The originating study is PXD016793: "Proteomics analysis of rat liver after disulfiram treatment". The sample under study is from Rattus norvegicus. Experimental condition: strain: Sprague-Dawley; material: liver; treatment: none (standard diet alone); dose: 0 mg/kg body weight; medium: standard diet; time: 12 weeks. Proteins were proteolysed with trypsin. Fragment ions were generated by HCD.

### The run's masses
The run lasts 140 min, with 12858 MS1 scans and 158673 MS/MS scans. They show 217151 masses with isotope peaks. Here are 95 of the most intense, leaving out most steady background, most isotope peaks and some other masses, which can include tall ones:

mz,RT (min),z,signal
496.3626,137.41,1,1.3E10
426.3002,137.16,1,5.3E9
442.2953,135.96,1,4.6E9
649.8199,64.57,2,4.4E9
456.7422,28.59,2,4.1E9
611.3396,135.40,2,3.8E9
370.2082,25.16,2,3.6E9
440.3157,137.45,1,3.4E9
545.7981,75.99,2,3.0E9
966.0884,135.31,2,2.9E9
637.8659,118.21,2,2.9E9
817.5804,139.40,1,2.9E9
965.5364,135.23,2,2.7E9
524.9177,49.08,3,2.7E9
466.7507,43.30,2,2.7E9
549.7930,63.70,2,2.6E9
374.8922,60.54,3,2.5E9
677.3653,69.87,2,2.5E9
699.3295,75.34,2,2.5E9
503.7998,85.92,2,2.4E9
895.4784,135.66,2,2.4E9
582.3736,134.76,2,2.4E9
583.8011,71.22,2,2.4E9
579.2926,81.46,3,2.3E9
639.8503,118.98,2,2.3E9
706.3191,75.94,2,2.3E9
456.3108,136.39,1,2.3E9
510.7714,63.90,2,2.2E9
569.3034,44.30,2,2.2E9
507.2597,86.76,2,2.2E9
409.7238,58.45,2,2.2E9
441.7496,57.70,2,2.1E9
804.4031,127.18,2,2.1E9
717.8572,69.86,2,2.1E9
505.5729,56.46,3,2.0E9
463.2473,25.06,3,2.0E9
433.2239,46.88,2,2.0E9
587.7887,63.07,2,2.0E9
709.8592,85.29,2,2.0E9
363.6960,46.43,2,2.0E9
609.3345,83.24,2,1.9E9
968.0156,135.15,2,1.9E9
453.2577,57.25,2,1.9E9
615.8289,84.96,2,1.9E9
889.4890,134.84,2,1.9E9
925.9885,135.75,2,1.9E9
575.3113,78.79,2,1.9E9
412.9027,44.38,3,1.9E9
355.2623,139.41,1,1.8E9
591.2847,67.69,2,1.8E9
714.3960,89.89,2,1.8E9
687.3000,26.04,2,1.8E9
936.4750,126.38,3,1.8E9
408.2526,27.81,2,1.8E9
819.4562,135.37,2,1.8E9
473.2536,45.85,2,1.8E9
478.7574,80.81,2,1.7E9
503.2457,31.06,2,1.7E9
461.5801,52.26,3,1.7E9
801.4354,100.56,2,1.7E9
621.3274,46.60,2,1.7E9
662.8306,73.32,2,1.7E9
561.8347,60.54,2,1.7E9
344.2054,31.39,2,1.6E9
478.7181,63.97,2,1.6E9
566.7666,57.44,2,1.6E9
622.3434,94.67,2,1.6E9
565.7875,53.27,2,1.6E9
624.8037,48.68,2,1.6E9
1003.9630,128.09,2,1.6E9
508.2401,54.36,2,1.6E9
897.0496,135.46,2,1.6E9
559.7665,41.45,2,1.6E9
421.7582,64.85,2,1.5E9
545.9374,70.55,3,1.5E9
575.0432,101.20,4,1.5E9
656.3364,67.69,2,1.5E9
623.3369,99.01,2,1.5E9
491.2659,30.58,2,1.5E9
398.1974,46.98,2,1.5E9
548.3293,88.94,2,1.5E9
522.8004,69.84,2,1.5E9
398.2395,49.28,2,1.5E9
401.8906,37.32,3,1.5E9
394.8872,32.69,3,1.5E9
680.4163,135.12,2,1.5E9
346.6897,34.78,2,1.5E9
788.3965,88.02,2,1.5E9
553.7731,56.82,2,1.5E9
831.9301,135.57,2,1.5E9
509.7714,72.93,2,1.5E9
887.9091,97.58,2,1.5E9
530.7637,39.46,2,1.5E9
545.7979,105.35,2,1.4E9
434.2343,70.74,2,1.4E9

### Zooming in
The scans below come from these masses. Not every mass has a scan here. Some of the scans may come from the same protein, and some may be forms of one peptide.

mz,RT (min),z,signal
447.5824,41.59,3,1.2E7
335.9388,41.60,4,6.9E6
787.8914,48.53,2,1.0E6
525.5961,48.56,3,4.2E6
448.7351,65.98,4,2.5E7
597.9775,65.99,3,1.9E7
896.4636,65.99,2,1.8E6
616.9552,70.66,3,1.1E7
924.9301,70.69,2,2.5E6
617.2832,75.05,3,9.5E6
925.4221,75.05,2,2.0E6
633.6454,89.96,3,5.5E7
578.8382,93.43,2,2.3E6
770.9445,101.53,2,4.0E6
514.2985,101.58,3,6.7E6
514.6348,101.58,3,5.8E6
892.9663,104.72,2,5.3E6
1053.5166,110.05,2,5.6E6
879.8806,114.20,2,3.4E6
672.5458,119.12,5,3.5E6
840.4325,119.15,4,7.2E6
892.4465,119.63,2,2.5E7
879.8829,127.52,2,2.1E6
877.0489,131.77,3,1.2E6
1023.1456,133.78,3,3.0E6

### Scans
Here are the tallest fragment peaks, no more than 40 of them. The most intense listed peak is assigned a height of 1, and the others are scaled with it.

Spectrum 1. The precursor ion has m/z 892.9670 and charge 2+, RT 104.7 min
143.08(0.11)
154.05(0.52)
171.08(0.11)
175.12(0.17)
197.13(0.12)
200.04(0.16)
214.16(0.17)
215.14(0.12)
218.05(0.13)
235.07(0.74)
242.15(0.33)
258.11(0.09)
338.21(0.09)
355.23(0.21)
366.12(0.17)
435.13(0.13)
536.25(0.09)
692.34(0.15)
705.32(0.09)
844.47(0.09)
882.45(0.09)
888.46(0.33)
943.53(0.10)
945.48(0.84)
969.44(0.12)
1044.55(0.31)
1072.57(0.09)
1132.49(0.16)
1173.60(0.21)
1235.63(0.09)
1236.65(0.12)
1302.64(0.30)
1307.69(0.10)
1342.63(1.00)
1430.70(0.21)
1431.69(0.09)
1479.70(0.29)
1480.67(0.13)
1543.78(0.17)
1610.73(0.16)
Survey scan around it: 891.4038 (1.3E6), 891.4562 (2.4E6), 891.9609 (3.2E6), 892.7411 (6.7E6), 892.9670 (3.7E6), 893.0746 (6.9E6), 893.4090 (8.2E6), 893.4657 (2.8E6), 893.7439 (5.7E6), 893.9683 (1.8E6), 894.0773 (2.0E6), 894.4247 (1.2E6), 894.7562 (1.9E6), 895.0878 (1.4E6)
Candidate: QLLQEEVGPVGVETMR
Probability: 99%
Matched peaks: 945.48: y9 | 242.15: b2 | 888.46: y8 | 1044.55: y10 | 1302.64: y12 | 1430.70: y13 | 1173.60: y11 | 355.23: b3 | 175.12: y1 | 1543.78: y14 | 214.16: a2 | 692.34: y6 | 197.13: int. PV | 258.11: int. QE | 338.21: b3-NH3 | 536.25: y4
Likely co-fragmented peptide: SM[Oxidation]MSVQSSLVMHPIYTYGSEEQR/3 at m/z 892.74, with 235.07: b2 | 366.12: b3 | 705.32: y6 | 1132.49: y9 | 1342.63: y11 | 1610.73: y13

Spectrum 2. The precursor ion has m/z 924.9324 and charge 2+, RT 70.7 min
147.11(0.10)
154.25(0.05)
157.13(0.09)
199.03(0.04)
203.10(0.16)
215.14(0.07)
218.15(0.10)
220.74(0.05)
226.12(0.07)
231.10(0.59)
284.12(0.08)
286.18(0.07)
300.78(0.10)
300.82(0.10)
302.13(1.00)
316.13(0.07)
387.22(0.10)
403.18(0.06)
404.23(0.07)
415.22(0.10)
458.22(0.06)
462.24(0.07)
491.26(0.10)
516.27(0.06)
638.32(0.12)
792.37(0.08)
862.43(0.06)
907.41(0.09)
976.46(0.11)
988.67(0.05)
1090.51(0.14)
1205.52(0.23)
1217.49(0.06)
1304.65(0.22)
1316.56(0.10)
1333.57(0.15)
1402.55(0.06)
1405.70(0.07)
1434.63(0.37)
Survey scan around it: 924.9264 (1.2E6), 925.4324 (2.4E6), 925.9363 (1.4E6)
Candidate: TEAITQDNGGSHFSWAK
Probability: 99%
Matched peaks: 302.13: b3 | 231.10: b2 | 1434.63: y13 | 1205.52: y11 | 203.10: a2 | 1333.57: y12 | 1090.51: y10 | 638.32: y5 | 976.46: y9 | 218.15: y2 | 491.26: y4 | 147.11: y1 | 387.22: a4 | 1316.56: y12-NH3 | 415.22: b4 | 284.12: b3-H2O | 404.23: y3 | 286.18: int. AIT | 215.14: int. IT | 516.27: b5 | 862.43: y7

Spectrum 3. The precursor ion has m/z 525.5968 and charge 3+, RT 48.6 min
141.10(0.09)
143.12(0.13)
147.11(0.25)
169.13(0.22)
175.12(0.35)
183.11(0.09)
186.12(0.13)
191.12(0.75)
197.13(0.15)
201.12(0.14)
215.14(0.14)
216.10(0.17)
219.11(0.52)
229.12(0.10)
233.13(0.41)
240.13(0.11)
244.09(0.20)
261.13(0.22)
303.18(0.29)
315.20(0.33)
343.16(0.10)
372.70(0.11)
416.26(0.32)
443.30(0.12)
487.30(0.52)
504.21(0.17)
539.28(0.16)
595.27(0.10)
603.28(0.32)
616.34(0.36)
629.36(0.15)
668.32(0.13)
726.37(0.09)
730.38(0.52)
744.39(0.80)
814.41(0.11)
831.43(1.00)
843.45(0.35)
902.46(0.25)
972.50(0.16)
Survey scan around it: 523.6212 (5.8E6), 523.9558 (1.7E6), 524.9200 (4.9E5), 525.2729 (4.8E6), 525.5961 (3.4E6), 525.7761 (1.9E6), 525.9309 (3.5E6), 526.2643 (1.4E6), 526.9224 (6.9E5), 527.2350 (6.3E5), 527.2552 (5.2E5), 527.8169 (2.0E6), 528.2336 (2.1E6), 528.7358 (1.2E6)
Candidate: M[Oxidation]LENVEVN[Deamidated]GEKPAK
Probability: 99%
Matched peaks: 744.39: y7 | 233.13: a2 | 843.45: y8 | 315.20: y3 | 603.28: b5 | 147.11: y1 | 261.13: b2 | 504.21: b4 | 972.50: y9 | 539.28: b5-CH4SO | 629.36: y6 | 197.13: b2-CH4SO | 201.12: y2-NH3 | 668.32: b6-CH4SO | 443.30: y4 | 372.70: y7++ | 343.16: int. ENV | 726.37: y7-H2O

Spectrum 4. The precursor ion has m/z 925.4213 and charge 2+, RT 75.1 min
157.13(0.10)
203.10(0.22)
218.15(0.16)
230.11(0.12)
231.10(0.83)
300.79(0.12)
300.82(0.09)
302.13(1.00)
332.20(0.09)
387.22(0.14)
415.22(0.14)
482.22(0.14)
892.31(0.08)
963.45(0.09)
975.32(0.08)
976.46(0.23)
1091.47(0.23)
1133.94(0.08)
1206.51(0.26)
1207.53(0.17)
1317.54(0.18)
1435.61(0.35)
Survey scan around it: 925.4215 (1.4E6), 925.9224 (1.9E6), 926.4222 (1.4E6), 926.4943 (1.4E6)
Compared with scan 2, this peptide measures about 0.98 Da heavier. Recurring here: that scan's b2, b3, b4, y2 and y9. Shifted by that mass: that scan's y10 to 1091.47, y11 to 1206.51, y13 to 1435.61.
Candidate: TEAITQDN[Deamidated]GGSHFSWAK
Probability: 90%
Matched peaks: 302.13: b3 | 231.10: b2 | 1435.61: y13 | 1206.51: y11 | 976.46: y9 | 1091.47: y10 | 203.10: a2 | 1317.54: y12-NH3 | 218.15: y2 | 387.22: a4 | 415.22: b4 | 230.11: int. TQ

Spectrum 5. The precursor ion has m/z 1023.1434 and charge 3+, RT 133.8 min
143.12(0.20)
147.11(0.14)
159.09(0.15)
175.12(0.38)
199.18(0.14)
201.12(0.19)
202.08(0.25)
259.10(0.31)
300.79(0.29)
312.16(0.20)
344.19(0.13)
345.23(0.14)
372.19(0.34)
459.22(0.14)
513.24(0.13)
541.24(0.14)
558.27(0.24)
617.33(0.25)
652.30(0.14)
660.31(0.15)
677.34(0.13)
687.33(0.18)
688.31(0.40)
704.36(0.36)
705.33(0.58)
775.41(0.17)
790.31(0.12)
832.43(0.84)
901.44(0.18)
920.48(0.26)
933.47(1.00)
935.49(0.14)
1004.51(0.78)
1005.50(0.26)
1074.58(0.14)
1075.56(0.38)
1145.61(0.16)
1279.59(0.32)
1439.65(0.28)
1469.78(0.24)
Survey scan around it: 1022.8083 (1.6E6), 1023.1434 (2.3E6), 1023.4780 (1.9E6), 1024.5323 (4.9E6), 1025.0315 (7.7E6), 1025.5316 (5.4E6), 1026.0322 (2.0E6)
Candidate: NSGLWFPVDPGADASLC[Carbamidomethyl]GM[Oxidation]AATGASGTNAVR as its M+1 isotope
Probability: 98%
Matched peaks: 933.47: y10 | 832.43: y9 | 1004.51: y11 | 705.33: b6 | 688.31: b6-NH3 | 175.12: y1 | 1075.56: y12 | 704.36: y7 | 372.19: b4 | 1279.59: y14 | 259.10: b3 | 1439.65: y15 | 202.08: b2 | 617.33: y6 | 558.27: b5 | 312.16: int. PVD | 201.12: int. SL | 687.33: b6-H2O | 901.44: b8 | 775.41: y8 | 159.09: imm. W | 345.23: y3 | 541.24: b5-NH3 | 344.19: a4 | 677.34: a6

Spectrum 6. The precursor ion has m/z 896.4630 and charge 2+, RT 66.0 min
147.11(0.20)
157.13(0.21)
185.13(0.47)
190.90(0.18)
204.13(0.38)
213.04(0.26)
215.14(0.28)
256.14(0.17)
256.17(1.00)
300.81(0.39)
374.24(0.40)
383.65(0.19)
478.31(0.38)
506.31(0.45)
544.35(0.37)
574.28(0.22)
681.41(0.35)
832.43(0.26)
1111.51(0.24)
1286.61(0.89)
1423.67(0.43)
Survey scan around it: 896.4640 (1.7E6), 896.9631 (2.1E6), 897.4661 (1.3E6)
Candidate: ALALHGTC[Carbamidomethyl]TGEHGIGLGK
Probability: 99%
Matched peaks: 256.17: b3 | 1286.61: y13 | 185.13: b2 | 506.31: b5 | 1423.67: y14 | 374.24: y4 | 204.13: y2 | 478.31: a5 | 544.35: y6 | 681.41: y7 | 1111.51: b11 | 157.13: a2 | 147.11: y1

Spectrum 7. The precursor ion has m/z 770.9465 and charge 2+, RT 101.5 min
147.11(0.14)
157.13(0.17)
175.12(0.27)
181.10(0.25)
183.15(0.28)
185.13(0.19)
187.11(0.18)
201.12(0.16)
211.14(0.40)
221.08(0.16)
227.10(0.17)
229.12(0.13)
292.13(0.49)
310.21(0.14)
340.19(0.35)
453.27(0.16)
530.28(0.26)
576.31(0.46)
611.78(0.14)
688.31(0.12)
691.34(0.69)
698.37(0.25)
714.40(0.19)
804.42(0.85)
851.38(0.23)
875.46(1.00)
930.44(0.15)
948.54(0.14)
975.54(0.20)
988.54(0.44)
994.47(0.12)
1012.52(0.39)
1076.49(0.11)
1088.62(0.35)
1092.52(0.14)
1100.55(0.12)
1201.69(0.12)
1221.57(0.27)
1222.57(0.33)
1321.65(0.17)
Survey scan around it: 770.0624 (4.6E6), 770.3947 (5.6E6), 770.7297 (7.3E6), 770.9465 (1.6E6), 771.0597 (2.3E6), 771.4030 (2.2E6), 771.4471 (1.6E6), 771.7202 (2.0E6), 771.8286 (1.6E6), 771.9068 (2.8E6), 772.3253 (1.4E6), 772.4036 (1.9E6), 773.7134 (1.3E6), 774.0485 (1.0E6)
Candidate: LPEILVETKEELK
Probability: 99%
Matched peaks: 211.14: b2 | 340.19: b3 | 1088.62: y9 | 183.15: a2 | 975.54: y8 | 714.40: y12++ | 453.27: b4 | 147.11: y1 | 1201.69: y10
Likely co-fragmented peptide: YQLEKEDSVEVLAIDNTSVR/3 at m/z 770.06, with 175.12: y1 | 292.13: b2 | 576.31: y5 | 691.34: y6 | 804.42: y7 | 875.46: y8 | 988.54: y9 | 1092.52: b9

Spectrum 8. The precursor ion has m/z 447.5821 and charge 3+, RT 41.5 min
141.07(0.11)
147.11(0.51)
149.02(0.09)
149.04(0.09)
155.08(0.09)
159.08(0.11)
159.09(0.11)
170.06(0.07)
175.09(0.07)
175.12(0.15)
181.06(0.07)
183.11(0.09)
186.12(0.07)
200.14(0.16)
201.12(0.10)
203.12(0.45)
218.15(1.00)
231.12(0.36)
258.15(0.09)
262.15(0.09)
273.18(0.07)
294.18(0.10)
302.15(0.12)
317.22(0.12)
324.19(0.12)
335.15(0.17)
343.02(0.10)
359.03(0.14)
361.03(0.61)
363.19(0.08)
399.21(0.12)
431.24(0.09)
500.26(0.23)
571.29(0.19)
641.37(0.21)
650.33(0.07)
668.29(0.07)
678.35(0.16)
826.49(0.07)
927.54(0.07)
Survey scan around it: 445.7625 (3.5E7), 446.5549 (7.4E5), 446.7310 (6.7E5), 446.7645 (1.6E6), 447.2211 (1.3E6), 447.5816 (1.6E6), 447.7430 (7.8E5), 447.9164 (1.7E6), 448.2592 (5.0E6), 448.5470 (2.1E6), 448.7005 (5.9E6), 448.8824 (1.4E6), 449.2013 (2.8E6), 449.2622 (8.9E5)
Candidate: GTGPTTGKPLHFK
Probability: 99%
Matched peaks: 147.11: y1 | 641.37: y5 | 399.21: b9++ | 141.07: b2-H2O | 159.08: b2 | 294.18: y2 | 431.24: y3 | 826.49: y7 | 927.54: y8

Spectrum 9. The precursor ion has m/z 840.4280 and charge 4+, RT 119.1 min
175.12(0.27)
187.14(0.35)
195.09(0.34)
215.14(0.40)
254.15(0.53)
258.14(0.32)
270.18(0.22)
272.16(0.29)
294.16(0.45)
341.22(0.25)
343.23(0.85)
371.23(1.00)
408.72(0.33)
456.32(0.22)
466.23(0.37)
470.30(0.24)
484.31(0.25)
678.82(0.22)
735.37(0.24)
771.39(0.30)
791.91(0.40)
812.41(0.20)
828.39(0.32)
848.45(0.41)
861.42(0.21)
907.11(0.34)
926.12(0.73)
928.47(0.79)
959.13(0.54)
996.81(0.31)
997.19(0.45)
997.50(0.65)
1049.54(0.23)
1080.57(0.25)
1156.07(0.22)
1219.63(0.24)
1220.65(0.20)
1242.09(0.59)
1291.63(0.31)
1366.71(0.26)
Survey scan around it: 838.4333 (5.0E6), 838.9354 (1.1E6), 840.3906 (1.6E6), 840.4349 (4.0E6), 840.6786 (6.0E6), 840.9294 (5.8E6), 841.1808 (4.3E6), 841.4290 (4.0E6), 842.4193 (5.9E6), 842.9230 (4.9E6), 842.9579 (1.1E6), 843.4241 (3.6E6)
Candidate: LTGVIVGHVGDGNFHC[Carbamidomethyl]ILLVNPDDVEEQRR
Probability: 99%
Matched peaks: 371.23: b4 | 343.23: a4 | 928.47: y15++ | 926.12: y24+++ | 1242.09: y21++ | 959.13: y25+++ | 254.15: b3-H2O | 294.16: int. VGH | 848.45: y14++ | 791.91: y13++ | 215.14: b2 | 466.23: y7++ | 187.14: a2 | 907.11: y23+++ | 195.09: int. GH | 408.72: y6++ | 258.14: int. TGV | 828.39: y21+++ | 1291.63: y22++ | 272.16: b3 | 175.12: y1 | 1366.71: b14 | 484.31: b5 | 735.37: y12++ | 1219.63: b13 | 270.18: int. GVI | 678.82: y11++ | 456.32: a5 | 1156.07: y19++ | 861.42: y22+++

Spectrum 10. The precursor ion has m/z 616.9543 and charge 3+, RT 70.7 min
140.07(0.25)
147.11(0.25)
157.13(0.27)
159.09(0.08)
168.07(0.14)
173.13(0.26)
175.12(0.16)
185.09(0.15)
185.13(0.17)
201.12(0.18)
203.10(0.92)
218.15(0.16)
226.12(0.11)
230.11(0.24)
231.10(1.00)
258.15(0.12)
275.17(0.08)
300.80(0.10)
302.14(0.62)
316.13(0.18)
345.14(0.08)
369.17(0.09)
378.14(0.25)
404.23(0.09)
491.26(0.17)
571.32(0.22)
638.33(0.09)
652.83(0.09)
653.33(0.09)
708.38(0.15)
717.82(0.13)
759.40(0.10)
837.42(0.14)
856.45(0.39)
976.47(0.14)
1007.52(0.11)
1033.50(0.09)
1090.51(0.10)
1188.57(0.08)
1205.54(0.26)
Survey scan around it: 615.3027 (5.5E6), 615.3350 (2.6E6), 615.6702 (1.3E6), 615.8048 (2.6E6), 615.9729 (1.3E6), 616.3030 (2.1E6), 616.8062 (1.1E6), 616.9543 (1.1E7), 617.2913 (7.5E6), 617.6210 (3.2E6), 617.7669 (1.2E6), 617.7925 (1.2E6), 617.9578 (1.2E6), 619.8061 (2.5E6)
The same neutral mass as scan 2, at another charge and at about the same time. Recurring here: that scan's y1, y2, y3, y4, y5, y9, y10 and y11.
Candidate: TEAITQDNGGSHFSWAK
Probability: 99%
Matched peaks: 231.10: b2 | 203.10: a2 | 302.14: b3 | 157.13: int. AI-CO | 1205.54: y11 | 147.11: y1 | 230.11: int. TQ | 201.12: y2-NH3 | 185.13: int. AI | 491.26: y4 | 218.15: y2 | 976.47: y9 | 717.82: y13++ | 1090.51: y10 | 638.33: y5 | 404.23: y3 | 159.09: imm. W | 345.14: int. TQD

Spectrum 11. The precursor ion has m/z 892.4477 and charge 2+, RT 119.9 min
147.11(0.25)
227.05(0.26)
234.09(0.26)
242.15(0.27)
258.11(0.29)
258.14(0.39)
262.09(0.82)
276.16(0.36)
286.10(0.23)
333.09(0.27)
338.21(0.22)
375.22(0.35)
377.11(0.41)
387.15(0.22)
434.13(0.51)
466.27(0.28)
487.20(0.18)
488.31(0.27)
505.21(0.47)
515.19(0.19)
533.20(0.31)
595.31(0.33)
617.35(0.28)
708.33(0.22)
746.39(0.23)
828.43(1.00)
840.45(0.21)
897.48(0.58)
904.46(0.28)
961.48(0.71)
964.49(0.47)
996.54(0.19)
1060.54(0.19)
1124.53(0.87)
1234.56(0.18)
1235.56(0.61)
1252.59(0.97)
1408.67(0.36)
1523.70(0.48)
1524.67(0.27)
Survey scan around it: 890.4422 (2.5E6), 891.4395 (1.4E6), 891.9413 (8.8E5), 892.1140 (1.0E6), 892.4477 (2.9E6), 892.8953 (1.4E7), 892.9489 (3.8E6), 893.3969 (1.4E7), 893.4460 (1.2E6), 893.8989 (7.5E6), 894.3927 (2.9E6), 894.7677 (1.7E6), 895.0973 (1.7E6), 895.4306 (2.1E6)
Candidate: [Gln->pyro-Glu]-QLLQEEVGPVGVETM[Oxidation]R
Probability: 90%
Matched peaks: 961.48: y9 | 897.48: y9-CH4SO | 595.31: b5 | 904.46: y8 | 466.27: b4 | 387.15: int. QEE | 708.33: y6 | 338.21: b3 | 840.45: y8-CH4SO | 1060.54: y10 | 996.54: y10-CH4SO
Likely co-fragmented peptide: TC[Carbamidomethyl]DGVQC[Carbamidomethyl]AFEELVEK/2 at m/z 892.89, with 147.11: y1 | 262.09: b2 | 276.16: y2 | 375.22: y3 | 377.11: b3 | 434.13: b4 | 488.31: y4 | 533.20: b5 | 617.35: y5 | 746.39: y6 | 964.49: y8 | 1124.53: y9 | 1252.59: y10 | 1408.67: y12 | 1523.70: y13

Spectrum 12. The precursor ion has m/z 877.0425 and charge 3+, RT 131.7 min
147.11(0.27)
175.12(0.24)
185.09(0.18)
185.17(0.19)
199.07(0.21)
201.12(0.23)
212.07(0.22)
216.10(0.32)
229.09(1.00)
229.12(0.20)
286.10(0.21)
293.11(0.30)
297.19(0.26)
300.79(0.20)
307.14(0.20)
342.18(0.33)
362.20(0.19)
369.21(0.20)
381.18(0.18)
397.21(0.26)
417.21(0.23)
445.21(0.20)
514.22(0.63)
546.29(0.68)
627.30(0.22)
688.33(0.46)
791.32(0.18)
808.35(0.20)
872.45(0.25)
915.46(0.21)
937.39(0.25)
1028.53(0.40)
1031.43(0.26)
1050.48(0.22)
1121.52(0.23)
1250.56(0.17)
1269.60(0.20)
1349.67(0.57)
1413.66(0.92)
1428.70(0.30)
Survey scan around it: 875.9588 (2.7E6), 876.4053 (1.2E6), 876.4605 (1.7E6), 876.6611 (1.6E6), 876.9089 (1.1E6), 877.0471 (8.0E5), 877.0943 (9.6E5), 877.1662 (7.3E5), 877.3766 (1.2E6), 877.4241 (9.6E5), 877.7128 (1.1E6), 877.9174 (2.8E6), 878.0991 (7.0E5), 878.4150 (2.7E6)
Candidate: M[Oxidation]SNWQGAIDSC[Carbamidomethyl]LEALEM[Oxidation]DPSNTK
Probability: 90%
Matched peaks: 546.29: y5 | 147.11: y1 | 937.39: y8 | 1121.52: y10 | 1050.48: y9 | 808.35: y7 | 362.20: y3 | 791.32: b7 | 1250.56: y11

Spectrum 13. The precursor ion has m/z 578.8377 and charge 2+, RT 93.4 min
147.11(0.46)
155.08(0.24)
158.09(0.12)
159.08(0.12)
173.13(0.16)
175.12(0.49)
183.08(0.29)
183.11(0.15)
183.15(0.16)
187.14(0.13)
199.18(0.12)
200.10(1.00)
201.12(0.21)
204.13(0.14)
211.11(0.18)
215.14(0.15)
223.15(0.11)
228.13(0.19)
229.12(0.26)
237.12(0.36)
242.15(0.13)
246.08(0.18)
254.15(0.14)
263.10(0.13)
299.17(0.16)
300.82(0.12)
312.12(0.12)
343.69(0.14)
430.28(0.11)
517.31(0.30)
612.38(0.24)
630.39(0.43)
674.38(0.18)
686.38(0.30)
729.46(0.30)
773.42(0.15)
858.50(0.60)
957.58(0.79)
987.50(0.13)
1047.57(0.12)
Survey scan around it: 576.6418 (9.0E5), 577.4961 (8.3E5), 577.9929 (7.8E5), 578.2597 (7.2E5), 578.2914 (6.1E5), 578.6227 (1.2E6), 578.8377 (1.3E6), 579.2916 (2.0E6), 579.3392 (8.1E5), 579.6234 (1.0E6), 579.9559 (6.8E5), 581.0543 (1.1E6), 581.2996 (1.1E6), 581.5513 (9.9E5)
Candidate: AQVEVLSAALR
Probability: 99%
Matched peaks: 200.10: b2 | 957.58: y9 | 858.50: y8 | 175.12: y1 | 630.39: y6 | 729.46: y7 | 517.31: y5 | 183.08: b2-NH3 | 229.12: int. VE | 612.38: y6-H2O | 201.12: int. LS | 228.13: int. QV | 211.11: int. VE-H2O | 299.17: b3 | 173.13: int. LS-CO | 183.11: int. LS-H2O | 158.09: y1-NH3 | 159.08: int. SA | 430.28: y4

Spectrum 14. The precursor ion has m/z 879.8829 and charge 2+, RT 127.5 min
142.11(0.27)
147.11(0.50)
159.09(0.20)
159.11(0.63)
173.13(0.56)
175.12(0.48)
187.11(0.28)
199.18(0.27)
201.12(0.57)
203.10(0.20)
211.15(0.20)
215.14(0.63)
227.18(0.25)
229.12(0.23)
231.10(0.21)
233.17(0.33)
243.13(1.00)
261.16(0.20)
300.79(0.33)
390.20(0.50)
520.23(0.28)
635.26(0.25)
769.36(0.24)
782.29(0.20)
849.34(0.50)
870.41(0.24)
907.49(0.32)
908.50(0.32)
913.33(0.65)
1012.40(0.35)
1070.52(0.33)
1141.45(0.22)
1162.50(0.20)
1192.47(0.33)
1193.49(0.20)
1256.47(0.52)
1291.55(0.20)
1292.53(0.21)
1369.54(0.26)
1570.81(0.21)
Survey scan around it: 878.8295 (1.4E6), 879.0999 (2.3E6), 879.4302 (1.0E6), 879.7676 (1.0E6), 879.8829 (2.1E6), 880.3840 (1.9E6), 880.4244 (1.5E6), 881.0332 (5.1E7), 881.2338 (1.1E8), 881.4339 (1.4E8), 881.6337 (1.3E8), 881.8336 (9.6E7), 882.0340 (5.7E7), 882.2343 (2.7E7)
Candidate: IEFLDEVMM[Oxidation]DAC[Carbamidomethyl]NR
Probability: 95%
Matched peaks: 243.13: b2 | 913.33: y7 | 215.14: a2 | 201.12: int. LD-CO | 1256.47: y10 | 390.20: b3 | 849.34: y7-CH4SO | 175.12: y1 | 1012.40: y8 | 233.17: int. FL-CO | 1192.47: y10-CH4SO | 520.23: y4 | 1369.54: y11 | 635.26: y5 | 229.12: int. LD | 1141.45: y9 | 1292.53: b11-H2O | 261.16: int. FL | 782.29: y6

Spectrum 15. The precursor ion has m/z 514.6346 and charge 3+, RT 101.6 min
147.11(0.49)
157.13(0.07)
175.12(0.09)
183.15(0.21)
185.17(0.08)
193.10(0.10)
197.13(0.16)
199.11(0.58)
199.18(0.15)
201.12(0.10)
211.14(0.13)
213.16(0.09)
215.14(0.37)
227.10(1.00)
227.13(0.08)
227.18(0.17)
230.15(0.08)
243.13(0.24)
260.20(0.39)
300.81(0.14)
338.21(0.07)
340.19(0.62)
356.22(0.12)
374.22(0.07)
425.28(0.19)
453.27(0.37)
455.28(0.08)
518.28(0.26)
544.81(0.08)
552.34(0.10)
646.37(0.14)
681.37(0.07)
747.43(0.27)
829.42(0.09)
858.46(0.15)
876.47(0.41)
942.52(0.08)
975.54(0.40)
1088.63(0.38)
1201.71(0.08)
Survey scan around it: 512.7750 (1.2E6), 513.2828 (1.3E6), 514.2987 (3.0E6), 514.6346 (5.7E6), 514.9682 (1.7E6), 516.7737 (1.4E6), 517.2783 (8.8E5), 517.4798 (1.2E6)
Candidate: LPEILVETKEELK as its M+1 isotope
Probability: 99%
Matched peaks: 227.10: int. PE | 340.19: b3 | 199.11: int. PE-CO | 147.11: y1 | 876.47: y7 | 975.54: y8 | 260.20: y2 | 1088.63: y9 | 215.14: int. EI-CO | 453.27: b4 | 747.43: y6 | 518.28: y4 | 243.13: int. EI | 183.15: a2 | 425.28: a4 | 227.18: int. IL | 199.18: int. IL-CO | 858.46: y7-H2O | 646.37: y5 | 211.14: b2 | 356.22: int. EIL | 552.34: int. PEILV | 213.16: int. LV | 185.17: int. LV-CO | 1201.71: y10 | 544.81: y9++ | 455.28: int. EILV | 230.15: int. TK | 374.22: y6++ | 338.21: int. EIL-H2O

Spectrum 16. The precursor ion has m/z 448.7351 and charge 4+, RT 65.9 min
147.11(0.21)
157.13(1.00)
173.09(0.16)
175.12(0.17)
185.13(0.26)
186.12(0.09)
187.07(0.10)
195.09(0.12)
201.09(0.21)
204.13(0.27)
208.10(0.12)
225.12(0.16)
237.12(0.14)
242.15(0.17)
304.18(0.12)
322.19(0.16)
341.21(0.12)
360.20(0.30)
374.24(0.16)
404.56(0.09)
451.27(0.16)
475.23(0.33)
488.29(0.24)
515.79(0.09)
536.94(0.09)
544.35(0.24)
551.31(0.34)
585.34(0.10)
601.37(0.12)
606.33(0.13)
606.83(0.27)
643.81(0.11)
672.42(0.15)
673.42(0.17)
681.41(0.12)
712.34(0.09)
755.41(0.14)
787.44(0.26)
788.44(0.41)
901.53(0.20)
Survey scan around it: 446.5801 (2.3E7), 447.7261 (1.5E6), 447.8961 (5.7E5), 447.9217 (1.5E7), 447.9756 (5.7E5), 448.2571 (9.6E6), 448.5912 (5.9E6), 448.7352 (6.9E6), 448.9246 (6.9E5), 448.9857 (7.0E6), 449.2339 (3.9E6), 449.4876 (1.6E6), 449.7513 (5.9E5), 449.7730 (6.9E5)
The same neutral mass as scan 6, in a different charge state and at about the same time. The peaks in common include that scan's b2, y1, y2, y4, y6 and y7.
Candidate: ALALHGTC[Carbamidomethyl]TGEHGIGLGK
Probability: 90%
Matched peaks: 157.13: a2 | 475.23: y14+++ | 204.13: y2 | 185.13: b2 | 488.29: b5-H2O | 544.35: y6 | 147.11: y1 | 322.19: int. ALH | 374.24: y4 | 681.41: y7 | 341.21: y7++ | 643.81: y13++ | 186.12: y2-H2O | 712.34: y14++

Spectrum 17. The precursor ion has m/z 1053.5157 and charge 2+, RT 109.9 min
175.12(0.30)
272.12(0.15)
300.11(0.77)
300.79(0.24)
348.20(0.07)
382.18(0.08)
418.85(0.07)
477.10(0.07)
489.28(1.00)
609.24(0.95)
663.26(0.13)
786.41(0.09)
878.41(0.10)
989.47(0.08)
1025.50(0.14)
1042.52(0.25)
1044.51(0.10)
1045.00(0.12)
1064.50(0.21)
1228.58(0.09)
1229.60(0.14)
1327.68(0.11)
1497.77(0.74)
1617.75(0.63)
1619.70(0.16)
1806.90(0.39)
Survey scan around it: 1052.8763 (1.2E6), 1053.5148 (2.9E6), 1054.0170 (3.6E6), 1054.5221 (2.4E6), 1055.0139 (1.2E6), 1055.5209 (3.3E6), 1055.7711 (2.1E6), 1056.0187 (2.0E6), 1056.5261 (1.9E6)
Candidate: C[Pyro-carbamidomethyl]RPPDAVVWPQNVDQVSR
Probability: 40%
Matched peaks: 489.28: y4 | 609.24: b5 | 300.11: b2 | 1497.77: y13 | 1617.75: b14 | 1806.90: y16 | 175.12: y1 | 1042.52: y9 | 1064.50: b9 | 272.12: a2 | 1025.50: y9-NH3 | 663.26: b6-NH3 | 1045.00: p-NH3++ | 1327.68: y11 | 1044.51: p-H2O++ | 878.41: b8

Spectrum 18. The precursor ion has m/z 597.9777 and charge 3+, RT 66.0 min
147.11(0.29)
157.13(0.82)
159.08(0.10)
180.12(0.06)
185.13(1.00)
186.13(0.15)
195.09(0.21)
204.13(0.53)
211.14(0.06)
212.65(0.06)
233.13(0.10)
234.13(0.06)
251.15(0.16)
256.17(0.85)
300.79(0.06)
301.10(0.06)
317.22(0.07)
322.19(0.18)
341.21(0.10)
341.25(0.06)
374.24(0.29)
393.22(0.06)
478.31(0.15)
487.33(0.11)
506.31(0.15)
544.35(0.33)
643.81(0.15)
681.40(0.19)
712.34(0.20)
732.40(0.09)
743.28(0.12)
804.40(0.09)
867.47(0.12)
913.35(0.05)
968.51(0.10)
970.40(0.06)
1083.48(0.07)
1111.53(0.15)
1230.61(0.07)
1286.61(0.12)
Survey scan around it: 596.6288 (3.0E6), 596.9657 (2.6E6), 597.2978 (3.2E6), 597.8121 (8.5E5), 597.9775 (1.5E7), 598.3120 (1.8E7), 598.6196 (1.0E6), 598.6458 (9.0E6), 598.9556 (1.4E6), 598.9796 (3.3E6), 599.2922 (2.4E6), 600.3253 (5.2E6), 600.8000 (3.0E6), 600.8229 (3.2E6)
Same neutral mass as scan 16, at another charge and at about the same time. Recurring here: that scan's y1, y2, y4, y6, y7, y7++, y13++ and y14++.
Candidate: ALALHGTC[Carbamidomethyl]TGEHGIGLGK
Probability: 99%
Matched peaks: 185.13: b2 | 256.17: b3 | 157.13: a2 | 204.13: y2 | 544.35: y6 | 147.11: y1 | 374.24: y4 | 195.09: int. HG | 712.34: y14++ | 681.40: y7 | 322.19: int. ALH | 251.15: int. LH | 506.31: b5 | 1111.53: b11 | 643.81: y13++ | 478.31: a5 | 1286.61: y13 | 867.47: y9 | 487.33: y5 | 159.08: int. GT | 341.21: y7++ | 968.51: y10 | 804.40: y16++ | 317.22: y3

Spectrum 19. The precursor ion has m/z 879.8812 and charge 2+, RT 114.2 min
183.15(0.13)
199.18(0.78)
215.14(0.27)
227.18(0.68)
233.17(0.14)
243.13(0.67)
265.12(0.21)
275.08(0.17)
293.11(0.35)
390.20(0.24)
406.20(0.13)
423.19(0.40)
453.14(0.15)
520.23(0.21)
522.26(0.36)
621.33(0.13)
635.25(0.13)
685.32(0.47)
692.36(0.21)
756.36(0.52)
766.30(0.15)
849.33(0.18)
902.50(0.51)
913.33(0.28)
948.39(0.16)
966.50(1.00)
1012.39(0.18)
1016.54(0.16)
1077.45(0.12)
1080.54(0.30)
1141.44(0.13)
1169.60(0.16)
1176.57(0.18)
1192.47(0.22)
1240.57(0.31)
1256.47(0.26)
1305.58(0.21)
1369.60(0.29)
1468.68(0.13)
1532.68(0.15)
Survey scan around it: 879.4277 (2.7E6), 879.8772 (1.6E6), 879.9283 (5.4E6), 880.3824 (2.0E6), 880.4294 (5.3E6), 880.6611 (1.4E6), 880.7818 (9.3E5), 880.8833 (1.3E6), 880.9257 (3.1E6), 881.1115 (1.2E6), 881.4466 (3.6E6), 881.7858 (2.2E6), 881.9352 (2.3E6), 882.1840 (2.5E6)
Same precursor as scan 14, but 13 min earlier. A modification may sit on another residue here, which would move the fragments between the two sites. Shared peaks include that scan's b2, b3, y4, y5, y7, y8, y9 and y10.
Candidate: IEFLDEVM[Oxidation]MDAC[Carbamidomethyl]NR
Probability: 95%
Matched peaks: 243.13: b2 | 913.33: y7 | 215.14: a2 | 1256.47: y10 | 390.20: b3 | 1192.47: y10-CH4SO | 520.23: y4 | 1012.39: y8 | 849.33: y7-CH4SO | 948.39: y8-CH4SO | 766.30: y6 | 635.25: y5 | 1141.44: y9 | 1077.45: y9-CH4SO
Likely co-fragmented peptide: LLYEC[Carbamidomethyl]NPIAYVM[Oxidation]EK/2 at m/z 879.93, with 227.18: b2 | 423.19: y3 | 522.26: y4 | 685.32: y5 | 756.36: y6 | 966.50: y8 | 1080.54: y9 | 1240.57: y10 | 1532.68: y12

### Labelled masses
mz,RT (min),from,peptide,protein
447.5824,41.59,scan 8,GTGPTTGKPLHFK,Ppid
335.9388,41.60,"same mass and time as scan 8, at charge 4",GTGPTTGKPLHFK,Ppid
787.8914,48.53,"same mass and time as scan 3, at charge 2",M[Oxidation]LENVEVN[Deamidated]GEKPAK,Ppid
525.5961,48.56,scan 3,M[Oxidation]LENVEVN[Deamidated]GEKPAK,Ppid
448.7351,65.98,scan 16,ALALHGTC[Carbamidomethyl]TGEHGIGLGK,Ldhd
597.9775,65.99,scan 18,ALALHGTC[Carbamidomethyl]TGEHGIGLGK,Ldhd
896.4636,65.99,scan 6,ALALHGTC[Carbamidomethyl]TGEHGIGLGK,Ldhd
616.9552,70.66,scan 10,TEAITQDNGGSHFSWAK,Ldhd
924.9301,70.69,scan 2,TEAITQDNGGSHFSWAK,Ldhd
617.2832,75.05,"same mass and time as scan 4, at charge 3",TEAITQDN[Deamidated]GGSHFSWAK,Ldhd
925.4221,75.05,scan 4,TEAITQDN[Deamidated]GGSHFSWAK,Ldhd
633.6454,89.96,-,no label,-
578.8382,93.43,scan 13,AQVEVLSAALR,Ppp4r1
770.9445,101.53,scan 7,LPEILVETKEELK,Ldhd
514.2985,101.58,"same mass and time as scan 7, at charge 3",LPEILVETKEELK,Ldhd
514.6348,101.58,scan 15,LPEILVETKEELK as its M+1 isotope,Ldhd
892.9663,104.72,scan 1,QLLQEEVGPVGVETMR,Ldhd
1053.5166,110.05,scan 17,C[Pyro-carbamidomethyl]RPPDAVVWPQNVDQVSR (only a guess),"Ldhd, if the peptide is right"
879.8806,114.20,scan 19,IEFLDEVM[Oxidation]MDAC[Carbamidomethyl]NR,Ldhd
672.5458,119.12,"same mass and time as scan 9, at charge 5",LTGVIVGHVGDGNFHC[Carbamidomethyl]ILLVNPDDVEEQRR,Ldhd
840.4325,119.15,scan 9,LTGVIVGHVGDGNFHC[Carbamidomethyl]ILLVNPDDVEEQRR,Ldhd
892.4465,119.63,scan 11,[Gln->pyro-Glu]-QLLQEEVGPVGVETM[Oxidation]R,Ldhd
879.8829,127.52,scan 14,IEFLDEVMM[Oxidation]DAC[Carbamidomethyl]NR,Ldhd
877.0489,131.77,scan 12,M[Oxidation]SNWQGAIDSC[Carbamidomethyl]LEALEM[Oxidation]DPSNTK,Ppid
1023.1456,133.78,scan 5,NSGLWFPVDPGADASLC[Carbamidomethyl]GM[Oxidation]AATGASGTNAVR as its M+1 isotope,Ldhd

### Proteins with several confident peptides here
- Scans 1, 2, 4, 5, 6, 7, 9, 10, 11, 14, 15, 16, 18 and 19: 7 peptides of Probable D-lactate dehydrogenase, mitochondrial (Ldhd, A0A0G2K1W9). These scans cover residues 149-179, 276-289, 319-335, 375-387, 391-420, 432-449 and 451-466 of its 484 residues. Scan 17 may belong here too.
- Scans 3, 8 and 12: 3 peptides of Peptidyl-prolyl cis-trans isomerase D (Ppid, Q6DGG0). These scans cover residues 57-69, 161-174 and 286-308 of its 370 residues.